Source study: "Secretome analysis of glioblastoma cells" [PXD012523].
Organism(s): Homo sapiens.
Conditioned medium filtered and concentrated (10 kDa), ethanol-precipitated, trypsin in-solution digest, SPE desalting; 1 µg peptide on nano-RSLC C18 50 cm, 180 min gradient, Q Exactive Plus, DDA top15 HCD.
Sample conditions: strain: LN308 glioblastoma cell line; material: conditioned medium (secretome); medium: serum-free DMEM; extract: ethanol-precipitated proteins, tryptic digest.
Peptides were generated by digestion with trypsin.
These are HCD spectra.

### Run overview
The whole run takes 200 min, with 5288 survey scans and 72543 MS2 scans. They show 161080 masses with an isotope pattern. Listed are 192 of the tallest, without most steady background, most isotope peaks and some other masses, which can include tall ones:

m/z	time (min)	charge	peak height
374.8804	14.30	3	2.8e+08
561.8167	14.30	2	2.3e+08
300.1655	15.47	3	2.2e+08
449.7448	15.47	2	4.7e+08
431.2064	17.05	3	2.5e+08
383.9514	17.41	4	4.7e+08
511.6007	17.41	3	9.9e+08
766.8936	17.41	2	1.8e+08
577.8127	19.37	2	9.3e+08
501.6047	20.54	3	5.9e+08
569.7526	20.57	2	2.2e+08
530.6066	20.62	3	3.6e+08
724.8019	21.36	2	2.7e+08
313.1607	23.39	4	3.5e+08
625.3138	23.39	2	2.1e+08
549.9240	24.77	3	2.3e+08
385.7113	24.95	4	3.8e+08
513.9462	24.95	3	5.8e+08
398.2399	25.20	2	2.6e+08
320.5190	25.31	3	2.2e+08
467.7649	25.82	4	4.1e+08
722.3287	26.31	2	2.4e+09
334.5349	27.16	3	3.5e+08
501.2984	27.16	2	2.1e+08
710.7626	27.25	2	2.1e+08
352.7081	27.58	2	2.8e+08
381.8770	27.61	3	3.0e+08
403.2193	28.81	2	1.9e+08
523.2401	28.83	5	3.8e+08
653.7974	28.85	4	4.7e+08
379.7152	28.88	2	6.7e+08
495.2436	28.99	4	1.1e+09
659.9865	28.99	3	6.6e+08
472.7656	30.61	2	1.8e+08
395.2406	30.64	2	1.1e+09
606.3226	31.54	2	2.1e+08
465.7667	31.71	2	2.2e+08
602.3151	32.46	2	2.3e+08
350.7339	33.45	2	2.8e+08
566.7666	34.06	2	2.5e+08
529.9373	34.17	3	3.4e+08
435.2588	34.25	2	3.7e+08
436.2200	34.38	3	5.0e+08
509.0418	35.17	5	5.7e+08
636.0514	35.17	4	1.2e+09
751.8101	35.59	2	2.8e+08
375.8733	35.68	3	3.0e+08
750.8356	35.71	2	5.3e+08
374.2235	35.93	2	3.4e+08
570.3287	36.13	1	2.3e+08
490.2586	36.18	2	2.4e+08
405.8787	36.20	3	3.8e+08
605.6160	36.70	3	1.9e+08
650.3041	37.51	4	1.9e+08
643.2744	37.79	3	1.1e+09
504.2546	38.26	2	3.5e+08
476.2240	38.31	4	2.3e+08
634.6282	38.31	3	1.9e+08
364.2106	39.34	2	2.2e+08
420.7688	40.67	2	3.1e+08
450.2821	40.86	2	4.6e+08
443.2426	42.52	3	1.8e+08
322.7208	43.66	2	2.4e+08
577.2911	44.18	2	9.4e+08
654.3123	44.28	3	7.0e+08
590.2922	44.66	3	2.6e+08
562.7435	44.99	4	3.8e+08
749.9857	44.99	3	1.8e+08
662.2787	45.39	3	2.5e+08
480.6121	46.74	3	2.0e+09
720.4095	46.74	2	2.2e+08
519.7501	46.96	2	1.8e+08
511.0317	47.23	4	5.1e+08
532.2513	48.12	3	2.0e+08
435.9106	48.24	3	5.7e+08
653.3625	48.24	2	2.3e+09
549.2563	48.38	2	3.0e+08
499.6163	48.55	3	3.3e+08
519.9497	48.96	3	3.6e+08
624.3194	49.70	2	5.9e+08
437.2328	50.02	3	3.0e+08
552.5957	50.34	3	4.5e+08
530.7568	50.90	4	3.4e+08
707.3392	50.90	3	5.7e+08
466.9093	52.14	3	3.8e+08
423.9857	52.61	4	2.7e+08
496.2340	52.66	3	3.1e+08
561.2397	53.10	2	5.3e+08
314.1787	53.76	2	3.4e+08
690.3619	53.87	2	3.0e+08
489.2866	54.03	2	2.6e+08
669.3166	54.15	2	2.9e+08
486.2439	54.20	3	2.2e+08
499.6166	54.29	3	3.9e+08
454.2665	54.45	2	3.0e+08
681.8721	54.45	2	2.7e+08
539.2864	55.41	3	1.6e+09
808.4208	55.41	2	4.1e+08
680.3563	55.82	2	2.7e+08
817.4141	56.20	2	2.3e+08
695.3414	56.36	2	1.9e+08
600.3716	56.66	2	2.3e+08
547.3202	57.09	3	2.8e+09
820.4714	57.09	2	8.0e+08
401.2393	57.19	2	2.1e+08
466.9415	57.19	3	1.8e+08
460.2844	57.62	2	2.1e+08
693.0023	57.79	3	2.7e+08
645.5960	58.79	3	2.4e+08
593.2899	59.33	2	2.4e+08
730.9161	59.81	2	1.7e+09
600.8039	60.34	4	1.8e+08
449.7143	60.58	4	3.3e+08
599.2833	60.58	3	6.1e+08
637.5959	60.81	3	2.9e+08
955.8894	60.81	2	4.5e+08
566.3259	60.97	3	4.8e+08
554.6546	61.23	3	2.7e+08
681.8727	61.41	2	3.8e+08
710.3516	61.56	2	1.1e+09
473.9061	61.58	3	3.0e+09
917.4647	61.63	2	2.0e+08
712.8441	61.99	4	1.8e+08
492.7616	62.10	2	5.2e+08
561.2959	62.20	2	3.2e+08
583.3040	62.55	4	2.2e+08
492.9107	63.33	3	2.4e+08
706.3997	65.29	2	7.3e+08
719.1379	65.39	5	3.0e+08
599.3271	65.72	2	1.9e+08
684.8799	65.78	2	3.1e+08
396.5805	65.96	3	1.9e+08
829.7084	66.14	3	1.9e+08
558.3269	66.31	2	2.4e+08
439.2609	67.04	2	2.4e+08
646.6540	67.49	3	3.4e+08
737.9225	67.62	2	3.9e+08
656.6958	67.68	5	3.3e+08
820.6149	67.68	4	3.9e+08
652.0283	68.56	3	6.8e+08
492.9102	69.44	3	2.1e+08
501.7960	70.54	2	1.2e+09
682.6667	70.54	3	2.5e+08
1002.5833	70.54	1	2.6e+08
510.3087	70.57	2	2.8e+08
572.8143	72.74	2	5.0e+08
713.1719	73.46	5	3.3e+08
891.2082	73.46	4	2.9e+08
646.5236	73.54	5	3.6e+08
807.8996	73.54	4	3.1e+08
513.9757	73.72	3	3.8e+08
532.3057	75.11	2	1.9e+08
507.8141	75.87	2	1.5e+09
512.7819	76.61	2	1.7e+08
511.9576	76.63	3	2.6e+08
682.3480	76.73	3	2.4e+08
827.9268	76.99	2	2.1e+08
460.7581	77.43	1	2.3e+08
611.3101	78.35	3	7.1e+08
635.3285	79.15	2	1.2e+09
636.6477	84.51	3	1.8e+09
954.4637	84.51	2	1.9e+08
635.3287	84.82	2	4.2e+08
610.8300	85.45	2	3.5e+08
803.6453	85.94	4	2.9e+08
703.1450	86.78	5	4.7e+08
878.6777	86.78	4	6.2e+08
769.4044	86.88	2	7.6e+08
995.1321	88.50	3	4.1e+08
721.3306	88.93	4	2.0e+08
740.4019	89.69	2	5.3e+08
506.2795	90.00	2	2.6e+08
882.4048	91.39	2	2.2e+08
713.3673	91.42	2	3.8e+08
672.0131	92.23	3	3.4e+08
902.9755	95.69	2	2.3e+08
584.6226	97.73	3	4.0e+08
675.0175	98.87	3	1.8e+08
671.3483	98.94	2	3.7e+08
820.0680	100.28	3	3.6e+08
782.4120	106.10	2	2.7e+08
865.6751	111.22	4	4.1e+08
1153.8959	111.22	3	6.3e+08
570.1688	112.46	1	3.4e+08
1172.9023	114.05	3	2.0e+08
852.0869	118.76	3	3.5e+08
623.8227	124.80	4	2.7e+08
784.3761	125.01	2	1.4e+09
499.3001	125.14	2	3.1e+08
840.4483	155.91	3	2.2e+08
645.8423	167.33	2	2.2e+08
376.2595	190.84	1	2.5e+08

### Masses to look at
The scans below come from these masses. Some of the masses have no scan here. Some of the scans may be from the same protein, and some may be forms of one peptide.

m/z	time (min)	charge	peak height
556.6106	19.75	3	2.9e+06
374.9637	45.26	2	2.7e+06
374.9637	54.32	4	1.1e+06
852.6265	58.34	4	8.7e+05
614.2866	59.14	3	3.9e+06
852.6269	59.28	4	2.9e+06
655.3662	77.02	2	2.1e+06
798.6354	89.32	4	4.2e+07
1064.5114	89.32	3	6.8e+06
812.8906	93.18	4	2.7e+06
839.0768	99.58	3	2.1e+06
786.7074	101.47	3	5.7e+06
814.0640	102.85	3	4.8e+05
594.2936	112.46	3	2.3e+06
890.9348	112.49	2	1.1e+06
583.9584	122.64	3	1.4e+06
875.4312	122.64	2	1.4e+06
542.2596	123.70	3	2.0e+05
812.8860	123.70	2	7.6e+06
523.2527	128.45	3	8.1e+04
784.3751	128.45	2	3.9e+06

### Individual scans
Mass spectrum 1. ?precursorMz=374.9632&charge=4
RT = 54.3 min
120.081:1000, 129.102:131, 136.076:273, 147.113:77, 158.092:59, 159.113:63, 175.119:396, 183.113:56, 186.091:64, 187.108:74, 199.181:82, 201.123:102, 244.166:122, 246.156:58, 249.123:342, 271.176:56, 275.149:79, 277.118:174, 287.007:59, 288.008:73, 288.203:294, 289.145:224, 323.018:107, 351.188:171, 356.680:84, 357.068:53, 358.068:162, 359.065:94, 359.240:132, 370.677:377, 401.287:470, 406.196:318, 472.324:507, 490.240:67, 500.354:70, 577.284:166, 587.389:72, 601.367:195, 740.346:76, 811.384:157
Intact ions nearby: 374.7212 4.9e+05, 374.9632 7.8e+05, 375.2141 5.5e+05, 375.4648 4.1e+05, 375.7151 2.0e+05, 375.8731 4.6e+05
Best candidate: [Carbamidomethyl]-RHPEYAVSVLLR (50%); alternatively RH[Carbamidomethyl]PEYAVSVLLR (25%)
Source protein: Albumin (ALB, P02769, Bos taurus), a common contaminant, if the peptide is right
Fragment assignments, assuming the first:
120.081:1000 [?], 129.102:131 [?], 136.076:273 [immonium Y], 147.113:77 [?], 158.092:59 [y1-17], 159.113:63 [internal-VS-28], 175.119:396 [y1], 183.113:56 [?], 186.091:64 [?], 187.108:74 [internal-VS], 199.181:82 [?], 201.123:102 [?], 244.166:122 [?], 246.156:58 [?], 249.123:342 [?], 271.176:56 [y2-17], 275.149:79 [?], 277.118:174 [?], 287.007:59 [?], 288.008:73 [?], 288.203:294 [y2], 289.145:224 [b4^2], 323.018:107 [?], 351.188:171 [b2], 356.680:84 [?], 357.068:53 [?], 358.068:162 [?], 359.065:94 [?], 359.240:132 [?], 370.677:377 [b5^2], 401.287:470 [y3], 406.196:318 [b6^2], 472.324:507 [?], 490.240:67 [b8-18^2], 500.354:70 [y4], 577.284:166 [b4], 587.389:72 [y5], 601.367:195 [?], 740.346:76 [b5], 811.384:157 [b6]

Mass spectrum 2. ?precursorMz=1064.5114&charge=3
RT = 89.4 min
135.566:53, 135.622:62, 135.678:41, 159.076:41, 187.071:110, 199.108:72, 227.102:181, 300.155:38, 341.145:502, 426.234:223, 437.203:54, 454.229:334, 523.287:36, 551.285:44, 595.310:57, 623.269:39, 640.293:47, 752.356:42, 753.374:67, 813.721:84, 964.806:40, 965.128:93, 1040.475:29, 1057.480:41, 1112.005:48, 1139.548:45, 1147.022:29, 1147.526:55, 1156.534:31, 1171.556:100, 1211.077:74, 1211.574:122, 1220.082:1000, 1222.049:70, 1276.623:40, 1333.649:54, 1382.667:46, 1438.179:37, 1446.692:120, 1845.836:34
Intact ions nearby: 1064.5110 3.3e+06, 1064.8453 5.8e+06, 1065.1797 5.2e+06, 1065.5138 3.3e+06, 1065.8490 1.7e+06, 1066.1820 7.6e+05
Best candidate: DAIPENLPPLTADFAEDKDVC[Carbamidomethyl]KNYQEAK (90%)
Source protein: Albumin (ALB, P02769, Bos taurus), a common contaminant
Fragment assignments:
135.566:53 [?], 135.622:62 [?], 135.678:41 [?], 159.076:41 [a2], 187.071:110 [b2], 199.108:72 [internal-PE-28], 227.102:181 [internal-PE], 300.155:38 [b3], 341.145:502 [internal-PEN], 426.234:223 [?], 437.203:54 [?], 454.229:334 [internal-IPEN], 523.287:36 [?], 551.285:44 [internal-PENLP], 595.310:57 [internal-PPLTAD], 623.269:39 [b6-17], 640.293:47 [b6], 752.356:42 [y6], 753.374:67 [b7], 813.721:84 [?], 964.806:40 [?], 965.128:93 [?], 1040.475:29 [y8], 1057.480:41 [y18-18^2], 1112.005:48 [?], 1139.548:45 [y9], 1147.022:29 [?], 1147.526:55 [b21-18^2], 1156.534:31 [b21^2], 1171.556:100 [y20^2], 1211.077:74 [y21-18^2], 1211.574:122 [b22-18^2], 1220.082:1000 [y21^2], 1222.049:70 [?], 1276.623:40 [y22^2], 1333.649:54 [y23^2], 1382.667:46 [y11], 1438.179:37 [y25-17^2], 1446.692:120 [y25^2], 1845.836:34 [?]

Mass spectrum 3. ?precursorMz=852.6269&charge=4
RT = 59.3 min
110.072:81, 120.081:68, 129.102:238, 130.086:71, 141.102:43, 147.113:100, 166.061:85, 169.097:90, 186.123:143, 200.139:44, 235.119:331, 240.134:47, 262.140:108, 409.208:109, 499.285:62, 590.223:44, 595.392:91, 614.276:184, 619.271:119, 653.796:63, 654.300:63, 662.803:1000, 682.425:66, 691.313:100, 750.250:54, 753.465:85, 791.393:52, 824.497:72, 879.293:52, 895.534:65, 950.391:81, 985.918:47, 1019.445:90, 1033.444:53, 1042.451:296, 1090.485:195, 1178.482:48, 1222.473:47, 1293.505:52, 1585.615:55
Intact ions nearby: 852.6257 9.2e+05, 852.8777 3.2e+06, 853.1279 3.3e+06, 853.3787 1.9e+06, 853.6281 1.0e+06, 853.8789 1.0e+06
Best candidate: [Carbamidomethyl]-LAKEYEATLEEC[Carbamidomethyl]C[Carbamidomethyl]AKDDPHAC[Carbamidomethyl]YSTVFDK (35%)
Source protein: Albumin (ALB, P02769, Bos taurus), a common contaminant, if the peptide is right
Fragment assignments:
110.072:81 [immonium H], 120.081:68 [immonium F], 129.102:238 [y1-18], 130.086:71 [y1-17], 141.102:43 [?], 147.113:100 [y1], 166.061:85 [?], 169.097:90 [?], 186.123:143 [?], 200.139:44 [internal-AK], 235.119:331 [internal-PH], 240.134:47 [?], 262.140:108 [y2], 409.208:109 [y3], 499.285:62 [b4], 590.223:44 [?], 595.392:91 [?], 614.276:184 [y10^2], 619.271:119 [?], 653.796:63 [y11-18^2], 654.300:63 [y11-18^2+i], 662.803:1000 [y11^2], 682.425:66 [?], 691.313:100 [?], 750.250:54 [?], 753.465:85 [?], 791.393:52 [b6], 824.497:72 [?], 879.293:52 [?], 895.534:65 [?], 950.391:81 [?], 985.918:47 [?], 1019.445:90 [y8], 1033.444:53 [b17-18^2], 1042.451:296 [b17^2], 1090.485:195 [y9], 1178.482:48 [?], 1222.473:47 [?], 1293.505:52 [?], 1585.615:55 [?]

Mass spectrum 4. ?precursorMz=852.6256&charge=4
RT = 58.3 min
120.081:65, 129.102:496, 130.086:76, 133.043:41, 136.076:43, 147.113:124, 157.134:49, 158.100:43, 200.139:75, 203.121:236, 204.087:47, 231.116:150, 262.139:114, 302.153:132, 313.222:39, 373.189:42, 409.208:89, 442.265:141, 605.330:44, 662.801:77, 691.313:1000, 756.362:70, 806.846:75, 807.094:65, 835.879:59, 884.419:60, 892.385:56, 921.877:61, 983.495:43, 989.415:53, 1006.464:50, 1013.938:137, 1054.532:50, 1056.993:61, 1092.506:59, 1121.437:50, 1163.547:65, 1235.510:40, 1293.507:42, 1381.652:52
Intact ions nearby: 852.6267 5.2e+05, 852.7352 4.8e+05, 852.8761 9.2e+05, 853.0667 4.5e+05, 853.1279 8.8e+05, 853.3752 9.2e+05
Best candidate: LAKEYEATLEEC[Carbamidomethyl]C[Carbamidomethyl]AKDDPH[Carbamidomethyl]AC[Carbamidomethyl]YSTVFDK (35%)
Source protein: Albumin (ALB, P02769, Bos taurus), a common contaminant, if the peptide is right
Fragment assignments:
120.081:65 [immonium F], 129.102:496 [y1-18], 130.086:76 [y1-17], 133.043:41 [immonium C(cam)], 136.076:43 [immonium Y], 147.113:124 [y1], 157.134:49 [a2], 158.100:43 [?], 200.139:75 [internal-AK], 203.121:236 [?], 204.087:47 [?], 231.116:150 [?], 262.139:114 [y2], 302.153:132 [?], 313.222:39 [b3], 373.189:42 [?], 409.208:89 [y3], 442.265:141 [b4], 605.330:44 [b5], 662.801:77 [?], 691.313:1000 [y11^2], 756.362:70 [?], 806.846:75 [?], 807.094:65 [?], 835.879:59 [?], 884.419:60 [?], 892.385:56 [?], 921.877:61 [?], 983.495:43 [?], 989.415:53 [y24^3], 1006.464:50 [?], 1013.938:137 [b17^2], 1054.532:50 [?], 1056.993:61 [?], 1092.506:59 [?], 1121.437:50 [?], 1163.547:65 [?], 1235.510:40 [?], 1293.507:42 [?], 1381.652:52 [?]

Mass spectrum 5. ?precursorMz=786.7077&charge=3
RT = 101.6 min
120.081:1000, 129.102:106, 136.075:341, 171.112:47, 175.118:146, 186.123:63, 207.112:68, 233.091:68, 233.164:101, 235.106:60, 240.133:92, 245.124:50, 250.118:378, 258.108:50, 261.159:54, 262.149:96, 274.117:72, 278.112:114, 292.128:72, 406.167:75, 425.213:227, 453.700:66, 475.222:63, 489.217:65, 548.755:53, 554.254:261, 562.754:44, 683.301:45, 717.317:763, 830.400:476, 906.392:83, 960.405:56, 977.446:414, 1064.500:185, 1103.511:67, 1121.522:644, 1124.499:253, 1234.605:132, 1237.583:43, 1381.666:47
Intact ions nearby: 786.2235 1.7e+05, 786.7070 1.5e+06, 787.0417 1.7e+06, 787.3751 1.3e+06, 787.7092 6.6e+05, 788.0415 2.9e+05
Best candidate: NYQEAK[Carbamidomethyl]DAFLGSFLYEYSR (45%); alternatively NYQE[Carbamidomethyl]AKDAFLGSFLYEYSR (15%); alternatively NYQEAKD[Carbamidomethyl]AFLGSFLYEYSR (10%)
Source protein: Albumin (ALB, P02769, Bos taurus), a common contaminant, if the peptide is right
Fragment assignments, assuming the first:
120.081:1000 [immonium F], 129.102:106 [?], 136.075:341 [immonium Y], 171.112:47 [internal-LG], 175.118:146 [y1], 186.123:63 [?], 207.112:68 [internal-SF-28], 233.091:68 [?], 233.164:101 [internal-FL-28], 235.106:60 [internal-SF], 240.133:92 [?], 245.124:50 [y2-17], 250.118:378 [a2], 258.108:50 [internal-QE], 261.159:54 [internal-FL], 262.149:96 [y2], 274.117:72 [?], 278.112:114 [b2], 292.128:72 [internal-YQ], 406.167:75 [b3], 425.213:227 [y3], 453.700:66 [b7^2], 475.222:63 [?], 489.217:65 [b8^2], 548.755:53 [?], 554.254:261 [y4], 562.754:44 [b9^2], 683.301:45 [?], 717.317:763 [y5], 830.400:476 [y6], 906.392:83 [b7], 960.405:56 [b8-17], 977.446:414 [?], 1064.500:185 [y8], 1103.511:67 [y9-18], 1121.522:644 [y9], 1124.499:253 [b9], 1234.605:132 [y10], 1237.583:43 [b10], 1381.666:47 [y11]

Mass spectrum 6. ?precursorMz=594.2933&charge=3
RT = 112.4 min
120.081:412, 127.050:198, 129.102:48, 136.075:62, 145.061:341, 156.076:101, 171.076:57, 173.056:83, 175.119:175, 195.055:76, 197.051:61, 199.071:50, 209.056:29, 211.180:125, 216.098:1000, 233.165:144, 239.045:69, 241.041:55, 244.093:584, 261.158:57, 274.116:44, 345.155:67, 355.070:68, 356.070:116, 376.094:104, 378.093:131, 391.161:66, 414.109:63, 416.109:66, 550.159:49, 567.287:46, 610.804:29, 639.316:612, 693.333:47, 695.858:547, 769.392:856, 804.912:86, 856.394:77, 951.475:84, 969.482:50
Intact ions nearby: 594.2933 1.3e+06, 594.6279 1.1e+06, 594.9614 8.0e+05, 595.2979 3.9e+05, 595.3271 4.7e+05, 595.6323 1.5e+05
Best candidate: [Carbamidomethyl]-DAFLGSFLYEYSRR (85%)
Source protein: Albumin (ALB, P02769, Bos taurus), a common contaminant
Fragment assignments:
120.081:412 [immonium F], 127.050:198 [?], 129.102:48 [?], 136.075:62 [immonium Y], 145.061:341 [a1], 156.076:101 [?], 171.076:57 [?], 173.056:83 [b1], 175.119:175 [y1], 195.055:76 [?], 197.051:61 [?], 199.071:50 [?], 209.056:29 [?], 211.180:125 [?], 216.098:1000 [a2], 233.165:144 [internal-FL-28], 239.045:69 [?], 241.041:55 [?], 244.093:584 [b2], 261.158:57 [internal-FL], 274.116:44 [?], 345.155:67 [?], 355.070:68 [?], 356.070:116 [?], 376.094:104 [?], 378.093:131 [?], 391.161:66 [b3], 414.109:63 [?], 416.109:66 [?], 550.159:49 [?], 567.287:46 [y8^2], 610.804:29 [y9^2], 639.316:612 [y10^2], 693.333:47 [y5-17], 695.858:547 [y11^2], 769.392:856 [y12^2], 804.912:86 [y13^2], 856.394:77 [y6-17], 951.475:84 [?], 969.482:50 [y7-17]

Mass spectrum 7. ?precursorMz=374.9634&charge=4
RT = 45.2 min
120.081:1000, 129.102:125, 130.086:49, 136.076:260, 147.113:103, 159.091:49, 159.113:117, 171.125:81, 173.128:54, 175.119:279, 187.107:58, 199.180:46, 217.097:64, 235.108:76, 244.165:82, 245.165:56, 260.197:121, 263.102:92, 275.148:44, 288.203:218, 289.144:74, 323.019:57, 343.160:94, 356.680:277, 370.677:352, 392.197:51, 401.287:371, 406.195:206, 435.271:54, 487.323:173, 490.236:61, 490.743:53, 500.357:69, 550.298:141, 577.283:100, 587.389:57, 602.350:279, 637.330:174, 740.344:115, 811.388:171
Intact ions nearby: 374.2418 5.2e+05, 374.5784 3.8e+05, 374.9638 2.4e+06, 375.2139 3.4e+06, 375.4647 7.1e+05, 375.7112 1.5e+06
Best candidate: [Carbamidomethyl]-RHPEYAVSVLLR (45%); alternatively RH[Carbamidomethyl]PEYAVSVLLR (25%)
Source protein: Albumin (ALB, P02769, Bos taurus), a common contaminant, if the peptide is right
Fragment assignments, assuming the first:
120.081:1000 [?], 129.102:125 [?], 130.086:49 [?], 136.076:260 [immonium Y], 147.113:103 [?], 159.091:49 [?], 159.113:117 [?], 171.125:81 [?], 173.128:54 [?], 175.119:279 [y1], 187.107:58 [?], 199.180:46 [?], 217.097:64 [?], 235.108:76 [?], 244.165:82 [?], 245.165:56 [?], 260.197:121 [?], 263.102:92 [?], 275.148:44 [?], 288.203:218 [y2], 289.144:74 [b4^2], 323.019:57 [?], 343.160:94 [?], 356.680:277 [?], 370.677:352 [b5^2], 392.197:51 [?], 401.287:371 [y3], 406.195:206 [b6^2], 435.271:54 [?], 487.323:173 [?], 490.236:61 [b8-18^2], 490.743:53 [?], 500.357:69 [y4], 550.298:141 [?], 577.283:100 [b4], 587.389:57 [y5], 602.350:279 [?], 637.330:174 [?], 740.344:115 [b5], 811.388:171 [b6]

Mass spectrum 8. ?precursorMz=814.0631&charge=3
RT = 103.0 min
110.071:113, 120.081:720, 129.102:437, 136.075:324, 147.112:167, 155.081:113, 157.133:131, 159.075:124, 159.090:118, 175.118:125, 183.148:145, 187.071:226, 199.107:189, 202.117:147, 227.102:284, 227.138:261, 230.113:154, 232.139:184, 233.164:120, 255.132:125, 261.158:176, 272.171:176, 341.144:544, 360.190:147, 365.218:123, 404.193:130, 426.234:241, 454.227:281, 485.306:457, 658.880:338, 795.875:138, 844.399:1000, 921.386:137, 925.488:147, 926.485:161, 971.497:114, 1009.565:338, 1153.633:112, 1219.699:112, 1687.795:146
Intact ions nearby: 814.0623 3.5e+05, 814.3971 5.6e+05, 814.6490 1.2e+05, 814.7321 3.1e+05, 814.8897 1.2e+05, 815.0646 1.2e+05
Best candidate: DAIPENLPPLTADFAEDKD[Dehydrated]VC[Carbamidomethyl]K (10%); alternatively DAIPENLPPLTAD[Dehydrated]FAEDKDVC[Carbamidomethyl]K (10%); alternatively DAIPENLPPLTADFAED[Dehydrated]KDVC[Carbamidomethyl]K (10%)
Source protein: Albumin (ALB, P02769, Bos taurus), a common contaminant, if the peptide is right
Fragment assignments, assuming the first:
110.071:113 [?], 120.081:720 [immonium F], 129.102:437 [y1-18], 136.075:324 [?], 147.112:167 [y1], 155.081:113 [?], 157.133:131 [?], 159.075:124 [a2], 159.090:118 [?], 175.118:125 [?], 183.148:145 [?], 187.071:226 [b2], 199.107:189 [?], 202.117:147 [?], 227.102:284 [?], 227.138:261 [?], 230.113:154 [?], 232.139:184 [?], 233.164:120 [?], 255.132:125 [?], 261.158:176 [?], 272.171:176 [?], 341.144:544 [internal-PEN], 360.190:147 [?], 365.218:123 [?], 404.193:130 [?], 426.234:241 [?], 454.227:281 [internal-IPEN], 485.306:457 [?], 658.880:338 [?], 795.875:138 [y14^2], 844.399:1000 [y15^2], 921.386:137 [?], 925.488:147 [?], 926.485:161 [?], 971.497:114 [?], 1009.565:338 [?], 1153.633:112 [?], 1219.699:112 [?], 1687.795:146 [y15]

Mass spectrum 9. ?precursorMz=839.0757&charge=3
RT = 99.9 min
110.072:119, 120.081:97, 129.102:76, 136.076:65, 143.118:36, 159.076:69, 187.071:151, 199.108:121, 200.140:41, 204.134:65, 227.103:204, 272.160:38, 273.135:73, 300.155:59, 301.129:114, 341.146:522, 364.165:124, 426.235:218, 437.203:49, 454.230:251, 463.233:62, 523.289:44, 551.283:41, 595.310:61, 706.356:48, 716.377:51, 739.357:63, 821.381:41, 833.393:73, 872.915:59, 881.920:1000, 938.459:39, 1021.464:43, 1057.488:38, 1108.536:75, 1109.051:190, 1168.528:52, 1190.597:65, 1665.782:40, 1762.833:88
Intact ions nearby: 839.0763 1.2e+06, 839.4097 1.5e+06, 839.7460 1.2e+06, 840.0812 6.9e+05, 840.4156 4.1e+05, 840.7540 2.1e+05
Best candidate: unidentified

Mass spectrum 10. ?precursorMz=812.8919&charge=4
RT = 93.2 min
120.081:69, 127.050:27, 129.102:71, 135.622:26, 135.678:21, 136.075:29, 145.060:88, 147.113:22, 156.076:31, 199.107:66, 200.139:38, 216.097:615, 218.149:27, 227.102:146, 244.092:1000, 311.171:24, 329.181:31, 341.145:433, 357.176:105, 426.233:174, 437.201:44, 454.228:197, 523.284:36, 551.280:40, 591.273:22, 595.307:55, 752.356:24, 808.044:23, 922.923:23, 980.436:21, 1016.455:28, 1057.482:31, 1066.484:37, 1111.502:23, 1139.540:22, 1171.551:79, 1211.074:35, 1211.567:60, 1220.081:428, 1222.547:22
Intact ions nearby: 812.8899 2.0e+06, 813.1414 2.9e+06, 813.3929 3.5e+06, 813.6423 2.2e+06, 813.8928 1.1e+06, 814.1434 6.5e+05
Best candidate: [Carbamidomethyl]-DAIPENLPPLTADFAEDKDVC[Carbamidomethyl]KNYQEAK (40%)
Source protein: Albumin (ALB, P02769, Bos taurus), a common contaminant, if the peptide is right
Fragment assignments:
120.081:69 [immonium F], 127.050:27 [?], 129.102:71 [y1-18], 135.622:26 [?], 135.678:21 [?], 136.075:29 [immonium Y], 145.060:88 [a1], 147.113:22 [y1], 156.076:31 [?], 199.107:66 [internal-PE-28], 200.139:38 [y2-18], 216.097:615 [a2], 218.149:27 [y2], 227.102:146 [internal-PE], 244.092:1000 [b2], 311.171:24 [?], 329.181:31 [a3], 341.145:433 [internal-PEN], 357.176:105 [b3], 426.233:174 [a4], 437.201:44 [?], 454.228:197 [b4], 523.284:36 [?], 551.280:40 [internal-PENLP], 591.273:22 [?], 595.307:55 [internal-PPLTAD], 752.356:24 [y6], 808.044:23 [?], 922.923:23 [y15^2], 980.436:21 [y16^2], 1016.455:28 [?], 1057.482:31 [y18-18^2], 1066.484:37 [y18^2], 1111.502:23 [?], 1139.540:22 [y9], 1171.551:79 [y20^2], 1211.074:35 [y21-18^2], 1211.567:60 [y21-17^2], 1220.081:428 [y21^2], 1222.547:22 [?]

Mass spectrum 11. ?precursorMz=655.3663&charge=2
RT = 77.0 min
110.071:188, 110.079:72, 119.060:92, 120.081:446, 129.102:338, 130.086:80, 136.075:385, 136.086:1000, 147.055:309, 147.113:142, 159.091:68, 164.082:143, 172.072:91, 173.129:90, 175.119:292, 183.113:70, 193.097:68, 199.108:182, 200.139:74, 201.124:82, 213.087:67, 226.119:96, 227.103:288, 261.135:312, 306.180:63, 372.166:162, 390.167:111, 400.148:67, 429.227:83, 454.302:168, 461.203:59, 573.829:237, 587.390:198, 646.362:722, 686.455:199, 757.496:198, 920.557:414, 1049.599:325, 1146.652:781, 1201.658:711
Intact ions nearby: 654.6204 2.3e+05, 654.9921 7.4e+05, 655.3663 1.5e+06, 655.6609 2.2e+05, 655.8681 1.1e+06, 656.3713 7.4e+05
Best candidate: [Delta:H(2)C(2)]-HPEYAVSVLLR (85%)
Source protein: Albumin (ALB, P02769, Bos taurus), a common contaminant
Fragment assignments:
110.071:188 [immonium H], 110.079:72 [?], 119.060:92 [?], 120.081:446 [?], 129.102:338 [?], 130.086:80 [?], 136.075:385 [immonium Y], 136.086:1000 [a1], 147.055:309 [?], 147.113:142 [?], 159.091:68 [?], 164.082:143 [b1], 172.072:91 [?], 173.129:90 [?], 175.119:292 [y1], 183.113:70 [?], 193.097:68 [?], 199.108:182 [internal-PE-28], 200.139:74 [?], 201.124:82 [?], 213.087:67 [?], 226.119:96 [?], 227.103:288 [internal-PE], 261.135:312 [b2], 306.180:63 [?], 372.166:162 [b3-18], 390.167:111 [internal-PEY], 400.148:67 [?], 429.227:83 [?], 454.302:168 [?], 461.203:59 [internal-PEYA], 573.829:237 [y10^2], 587.390:198 [y5], 646.362:722 [p-18^2], 686.455:199 [y6], 757.496:198 [y7], 920.557:414 [y8], 1049.599:325 [y9], 1146.652:781 [y10], 1201.658:711 [?]

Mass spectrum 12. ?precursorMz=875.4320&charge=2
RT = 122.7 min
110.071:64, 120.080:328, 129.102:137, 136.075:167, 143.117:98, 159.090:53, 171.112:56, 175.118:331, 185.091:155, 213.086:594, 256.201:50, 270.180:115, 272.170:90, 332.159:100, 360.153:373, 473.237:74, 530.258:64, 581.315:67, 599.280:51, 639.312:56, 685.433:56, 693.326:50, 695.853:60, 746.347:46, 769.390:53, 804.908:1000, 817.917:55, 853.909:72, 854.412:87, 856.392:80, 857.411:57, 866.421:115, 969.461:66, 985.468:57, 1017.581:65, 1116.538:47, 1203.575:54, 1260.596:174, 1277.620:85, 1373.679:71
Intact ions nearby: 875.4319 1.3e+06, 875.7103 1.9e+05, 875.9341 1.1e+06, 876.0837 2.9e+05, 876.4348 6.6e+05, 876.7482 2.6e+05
Against scan 6, this peptide measures about 31.01 Da lighter. The peaks in common include scan 6's y1, y10^2, y11^2, y12^2 and y13^2. Shifted by that mass: scan 6's b2 to 213.086, b3 to 360.153.
Best candidate: [Delta:H(2)C(2)]-DAFLGSFLYEYSRR (90%)
Source protein: Albumin (ALB, P02769, Bos taurus), a common contaminant
Fragment assignments:
110.071:64 [?], 120.080:328 [immonium F], 129.102:137 [?], 136.075:167 [immonium Y], 143.117:98 [internal-LG-28], 159.090:53 [?], 171.112:56 [internal-LG], 175.118:331 [y1], 185.091:155 [a2], 213.086:594 [b2], 256.201:50 [?], 270.180:115 [?], 272.170:90 [?], 332.159:100 [a3], 360.153:373 [b3], 473.237:74 [b4], 530.258:64 [b5], 581.315:67 [y4], 599.280:51 [b6-18], 639.312:56 [y10^2], 685.433:56 [?], 693.326:50 [y5-17], 695.853:60 [y11^2], 746.347:46 [b7-18], 769.390:53 [y12^2], 804.908:1000 [y13^2], 817.917:55 [?], 853.909:72 [?], 854.412:87 [?], 856.392:80 [y6-17], 857.411:57 [?], 866.421:115 [p-18^2], 969.461:66 [?], 985.468:57 [?], 1017.581:65 [?], 1116.538:47 [y8-17], 1203.575:54 [y9-17], 1260.596:174 [y10-17], 1277.620:85 [y10], 1373.679:71 [y11-17]

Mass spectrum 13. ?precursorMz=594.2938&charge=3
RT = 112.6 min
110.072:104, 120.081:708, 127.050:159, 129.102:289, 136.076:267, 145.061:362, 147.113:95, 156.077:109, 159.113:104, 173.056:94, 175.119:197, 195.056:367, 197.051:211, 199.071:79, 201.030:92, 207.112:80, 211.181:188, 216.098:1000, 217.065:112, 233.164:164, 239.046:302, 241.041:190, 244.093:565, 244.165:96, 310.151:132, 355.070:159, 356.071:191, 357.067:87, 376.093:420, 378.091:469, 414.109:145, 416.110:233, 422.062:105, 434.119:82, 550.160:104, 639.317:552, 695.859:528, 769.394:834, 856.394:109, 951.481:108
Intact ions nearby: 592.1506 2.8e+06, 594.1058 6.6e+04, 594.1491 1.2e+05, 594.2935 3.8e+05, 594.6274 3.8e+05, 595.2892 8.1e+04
Best candidate: [Carbamidomethyl]-DAFLGSFLYEYSRR (30%); alternatively D[Carbamidomethyl]AFLGSFLYEYSRR (5%)
Source protein: Albumin (ALB, P02769, Bos taurus), a common contaminant, if the peptide is right
Fragment assignments, assuming the first:
110.072:104 [?], 120.081:708 [immonium F], 127.050:159 [?], 129.102:289 [?], 136.076:267 [immonium Y], 145.061:362 [a1], 147.113:95 [?], 156.077:109 [?], 159.113:104 [?], 173.056:94 [b1], 175.119:197 [y1], 195.056:367 [?], 197.051:211 [?], 199.071:79 [?], 201.030:92 [?], 207.112:80 [?], 211.181:188 [?], 216.098:1000 [a2], 217.065:112 [?], 233.164:164 [?], 239.046:302 [?], 241.041:190 [?], 244.093:565 [b2], 244.165:96 [?], 310.151:132 [?], 355.070:159 [?], 356.071:191 [?], 357.067:87 [?], 376.093:420 [?], 378.091:469 [?], 414.109:145 [?], 416.110:233 [?], 422.062:105 [?], 434.119:82 [?], 550.160:104 [?], 639.317:552 [y10^2], 695.859:528 [y11^2], 769.394:834 [y12^2], 856.394:109 [y6-17], 951.481:108 [?]

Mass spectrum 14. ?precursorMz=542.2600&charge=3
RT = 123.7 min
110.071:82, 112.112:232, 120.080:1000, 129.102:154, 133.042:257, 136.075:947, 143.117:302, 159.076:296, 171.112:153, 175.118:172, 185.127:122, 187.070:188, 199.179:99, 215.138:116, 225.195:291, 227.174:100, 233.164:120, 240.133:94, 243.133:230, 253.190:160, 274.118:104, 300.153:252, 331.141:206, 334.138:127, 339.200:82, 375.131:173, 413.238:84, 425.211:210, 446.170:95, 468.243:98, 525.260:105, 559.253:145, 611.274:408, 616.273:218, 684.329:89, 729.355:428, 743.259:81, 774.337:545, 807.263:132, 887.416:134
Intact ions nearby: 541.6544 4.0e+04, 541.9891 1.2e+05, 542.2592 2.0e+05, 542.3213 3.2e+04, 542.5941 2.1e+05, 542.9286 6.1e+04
Best candidate: DAFLGSFLYE[Carbamidomethyl]YSR (90%)
Source protein: Albumin (ALB, P02769, Bos taurus), a common contaminant
Fragment assignments:
110.071:82 [?], 112.112:232 [?], 120.080:1000 [immonium F], 129.102:154 [?], 133.042:257 [?], 136.075:947 [immonium Y], 143.117:302 [internal-LG-28], 159.076:296 [a2], 171.112:153 [internal-LG], 175.118:172 [y1], 185.127:122 [?], 187.070:188 [b2], 199.179:99 [?], 215.138:116 [?], 225.195:291 [?], 227.174:100 [?], 233.164:120 [?], 240.133:94 [?], 243.133:230 [?], 253.190:160 [?], 274.118:104 [?], 300.153:252 [?], 331.141:206 [?], 334.138:127 [b3], 339.200:82 [?], 375.131:173 [?], 413.238:84 [?], 425.211:210 [y3], 446.170:95 [?], 468.243:98 [?], 525.260:105 [?], 559.253:145 [?], 611.274:408 [y4], 616.273:218 [?], 684.329:89 [?], 729.355:428 [?], 743.259:81 [?], 774.337:545 [y5], 807.263:132 [?], 887.416:134 [y6]

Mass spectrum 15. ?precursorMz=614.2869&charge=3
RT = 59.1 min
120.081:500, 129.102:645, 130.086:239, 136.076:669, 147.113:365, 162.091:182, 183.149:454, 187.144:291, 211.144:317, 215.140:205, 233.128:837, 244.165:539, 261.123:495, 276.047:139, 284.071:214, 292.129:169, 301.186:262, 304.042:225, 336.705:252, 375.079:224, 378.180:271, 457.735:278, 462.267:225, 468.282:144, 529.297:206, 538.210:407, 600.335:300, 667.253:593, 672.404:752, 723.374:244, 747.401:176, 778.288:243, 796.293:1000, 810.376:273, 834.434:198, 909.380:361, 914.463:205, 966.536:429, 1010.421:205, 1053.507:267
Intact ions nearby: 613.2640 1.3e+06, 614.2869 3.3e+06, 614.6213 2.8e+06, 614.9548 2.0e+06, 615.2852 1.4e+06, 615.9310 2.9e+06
Best candidate: [Delta:H(2)C(2)]-LAKEYEATLEEC[Carbamidomethyl]C[Carbamidomethyl]AK (85%)
Source protein: Albumin (ALB, P02769, Bos taurus), a common contaminant
Fragment assignments:
120.081:500 [?], 129.102:645 [y1-18], 130.086:239 [y1-17], 136.076:669 [immonium Y], 147.113:365 [y1], 162.091:182 [?], 183.149:454 [a2], 187.144:291 [internal-TL-28], 211.144:317 [b2], 215.140:205 [internal-TL], 233.128:837 [?], 244.165:539 [?], 261.123:495 [?], 276.047:139 [?], 284.071:214 [?], 292.129:169 [?], 301.186:262 [?], 304.042:225 [?], 336.705:252 [?], 375.079:224 [?], 378.180:271 [y3], 457.735:278 [b8-18^2], 462.267:225 [?], 468.282:144 [b4], 529.297:206 [?], 538.210:407 [y4], 600.335:300 [?], 667.253:593 [y5], 672.404:752 [?], 723.374:244 [?], 747.401:176 [?], 778.288:243 [y6-18], 796.293:1000 [y6], 810.376:273 [?], 834.434:198 [?], 909.380:361 [y7], 914.463:205 [b8-18], 966.536:429 [?], 1010.421:205 [y8], 1053.507:267 [?]

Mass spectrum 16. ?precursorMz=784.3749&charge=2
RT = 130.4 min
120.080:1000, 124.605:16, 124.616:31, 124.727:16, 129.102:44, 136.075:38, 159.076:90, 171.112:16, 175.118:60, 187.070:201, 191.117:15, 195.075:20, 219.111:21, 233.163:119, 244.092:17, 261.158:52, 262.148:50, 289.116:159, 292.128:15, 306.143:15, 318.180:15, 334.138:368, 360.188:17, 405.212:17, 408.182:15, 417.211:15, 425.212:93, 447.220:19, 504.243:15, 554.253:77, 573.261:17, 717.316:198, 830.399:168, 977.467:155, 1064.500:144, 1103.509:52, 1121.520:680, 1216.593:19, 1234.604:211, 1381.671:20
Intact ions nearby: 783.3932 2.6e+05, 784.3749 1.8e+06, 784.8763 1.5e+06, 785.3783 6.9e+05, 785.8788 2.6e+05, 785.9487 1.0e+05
Relative to scan 14, the neutral mass is about 57.02 Da lighter. Shared peaks include scan 14's b2, b3, y1 and y3. Moved by the same mass: scan 14's y4 to 554.253, y5 to 717.316, y6 to 830.399.
Best candidate: DAFLGSFLYEYSR (99%)
Source protein: Albumin (ALB, P02769, Bos taurus), a common contaminant
Fragment assignments:
120.080:1000 [immonium F], 124.605:16 [?], 124.616:31 [?], 124.727:16 [?], 129.102:44 [?], 136.075:38 [immonium Y], 159.076:90 [a2], 171.112:16 [internal-LG], 175.118:60 [y1], 187.070:201 [b2], 191.117:15 [internal-AF-28], 195.075:20 [?], 219.111:21 [internal-AF], 233.163:119 [internal-FL-28], 244.092:17 [?], 261.158:52 [internal-FL], 262.148:50 [y2], 289.116:159 [?], 292.128:15 [internal-GSF], 306.143:15 [a3], 318.180:15 [internal-FLG], 334.138:368 [b3], 360.188:17 [?], 405.212:17 [internal-FLGS], 408.182:15 [y3-17], 417.211:15 [?], 425.212:93 [y3], 447.220:19 [b4], 504.243:15 [b5], 554.253:77 [y4], 573.261:17 [b6-18], 717.316:198 [y5], 830.399:168 [y6], 977.467:155 [y7], 1064.500:144 [y8], 1103.509:52 [y9-18], 1121.520:680 [y9], 1216.593:19 [y10-18], 1234.604:211 [y10], 1381.671:20 [y11]

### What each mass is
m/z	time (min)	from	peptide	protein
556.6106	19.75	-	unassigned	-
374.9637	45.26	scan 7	[Carbamidomethyl]-RHPEYAVSVLLR (only a guess)	ALB of Bos taurus, a contaminant, if the peptide is right
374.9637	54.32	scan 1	[Carbamidomethyl]-RHPEYAVSVLLR (uncertain)	ALB of Bos taurus, a contaminant, if the peptide is right
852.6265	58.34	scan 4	LAKEYEATLEEC[Carbamidomethyl]C[Carbamidomethyl]AKDDPH[Carbamidomethyl]AC[Carbamidomethyl]YSTVFDK (only a guess)	ALB of Bos taurus, a contaminant, if the peptide is right
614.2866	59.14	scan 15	[Delta:H(2)C(2)]-LAKEYEATLEEC[Carbamidomethyl]C[Carbamidomethyl]AK	ALB of Bos taurus, a contaminant
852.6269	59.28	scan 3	[Carbamidomethyl]-LAKEYEATLEEC[Carbamidomethyl]C[Carbamidomethyl]AKDDPHAC[Carbamidomethyl]YSTVFDK (only a guess)	ALB of Bos taurus, a contaminant, if the peptide is right
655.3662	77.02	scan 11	[Delta:H(2)C(2)]-HPEYAVSVLLR	ALB of Bos taurus, a contaminant
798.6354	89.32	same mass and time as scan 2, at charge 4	DAIPENLPPLTADFAEDKDVC[Carbamidomethyl]KNYQEAK	ALB of Bos taurus, a contaminant
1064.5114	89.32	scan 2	DAIPENLPPLTADFAEDKDVC[Carbamidomethyl]KNYQEAK	ALB of Bos taurus, a contaminant
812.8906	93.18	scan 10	[Carbamidomethyl]-DAIPENLPPLTADFAEDKDVC[Carbamidomethyl]KNYQEAK (only a guess)	ALB of Bos taurus, a contaminant, if the peptide is right
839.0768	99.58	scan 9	unassigned	-
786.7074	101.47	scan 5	NYQEAK[Carbamidomethyl]DAFLGSFLYEYSR (only a guess)	ALB of Bos taurus, a contaminant, if the peptide is right
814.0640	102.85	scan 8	DAIPENLPPLTADFAEDKD[Dehydrated]VC[Carbamidomethyl]K (only a guess)	ALB of Bos taurus, a contaminant, if the peptide is right
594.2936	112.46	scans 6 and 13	[Carbamidomethyl]-DAFLGSFLYEYSRR	ALB of Bos taurus, a contaminant
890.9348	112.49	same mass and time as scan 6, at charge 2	[Carbamidomethyl]-DAFLGSFLYEYSRR	ALB of Bos taurus, a contaminant
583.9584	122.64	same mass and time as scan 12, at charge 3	[Delta:H(2)C(2)]-DAFLGSFLYEYSRR	ALB of Bos taurus, a contaminant
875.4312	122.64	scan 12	[Delta:H(2)C(2)]-DAFLGSFLYEYSRR	ALB of Bos taurus, a contaminant
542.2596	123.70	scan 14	DAFLGSFLYE[Carbamidomethyl]YSR	ALB of Bos taurus, a contaminant
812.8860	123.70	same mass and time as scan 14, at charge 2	DAFLGSFLYE[Carbamidomethyl]YSR	ALB of Bos taurus, a contaminant
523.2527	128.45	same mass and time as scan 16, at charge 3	DAFLGSFLYEYSR	ALB of Bos taurus, a contaminant
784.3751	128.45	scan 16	DAFLGSFLYEYSR	ALB of Bos taurus, a contaminant

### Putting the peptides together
- Scans 2, 6, 11, 12, 14, 15 and 16: 5 peptides of Albumin (ALB, P02769, Bos taurus), a common contaminant. These scans cover residues 319-386 of its 607 residues. Scans 1, 3, 4, 5, 7, 8, 10 and 13 may belong here too.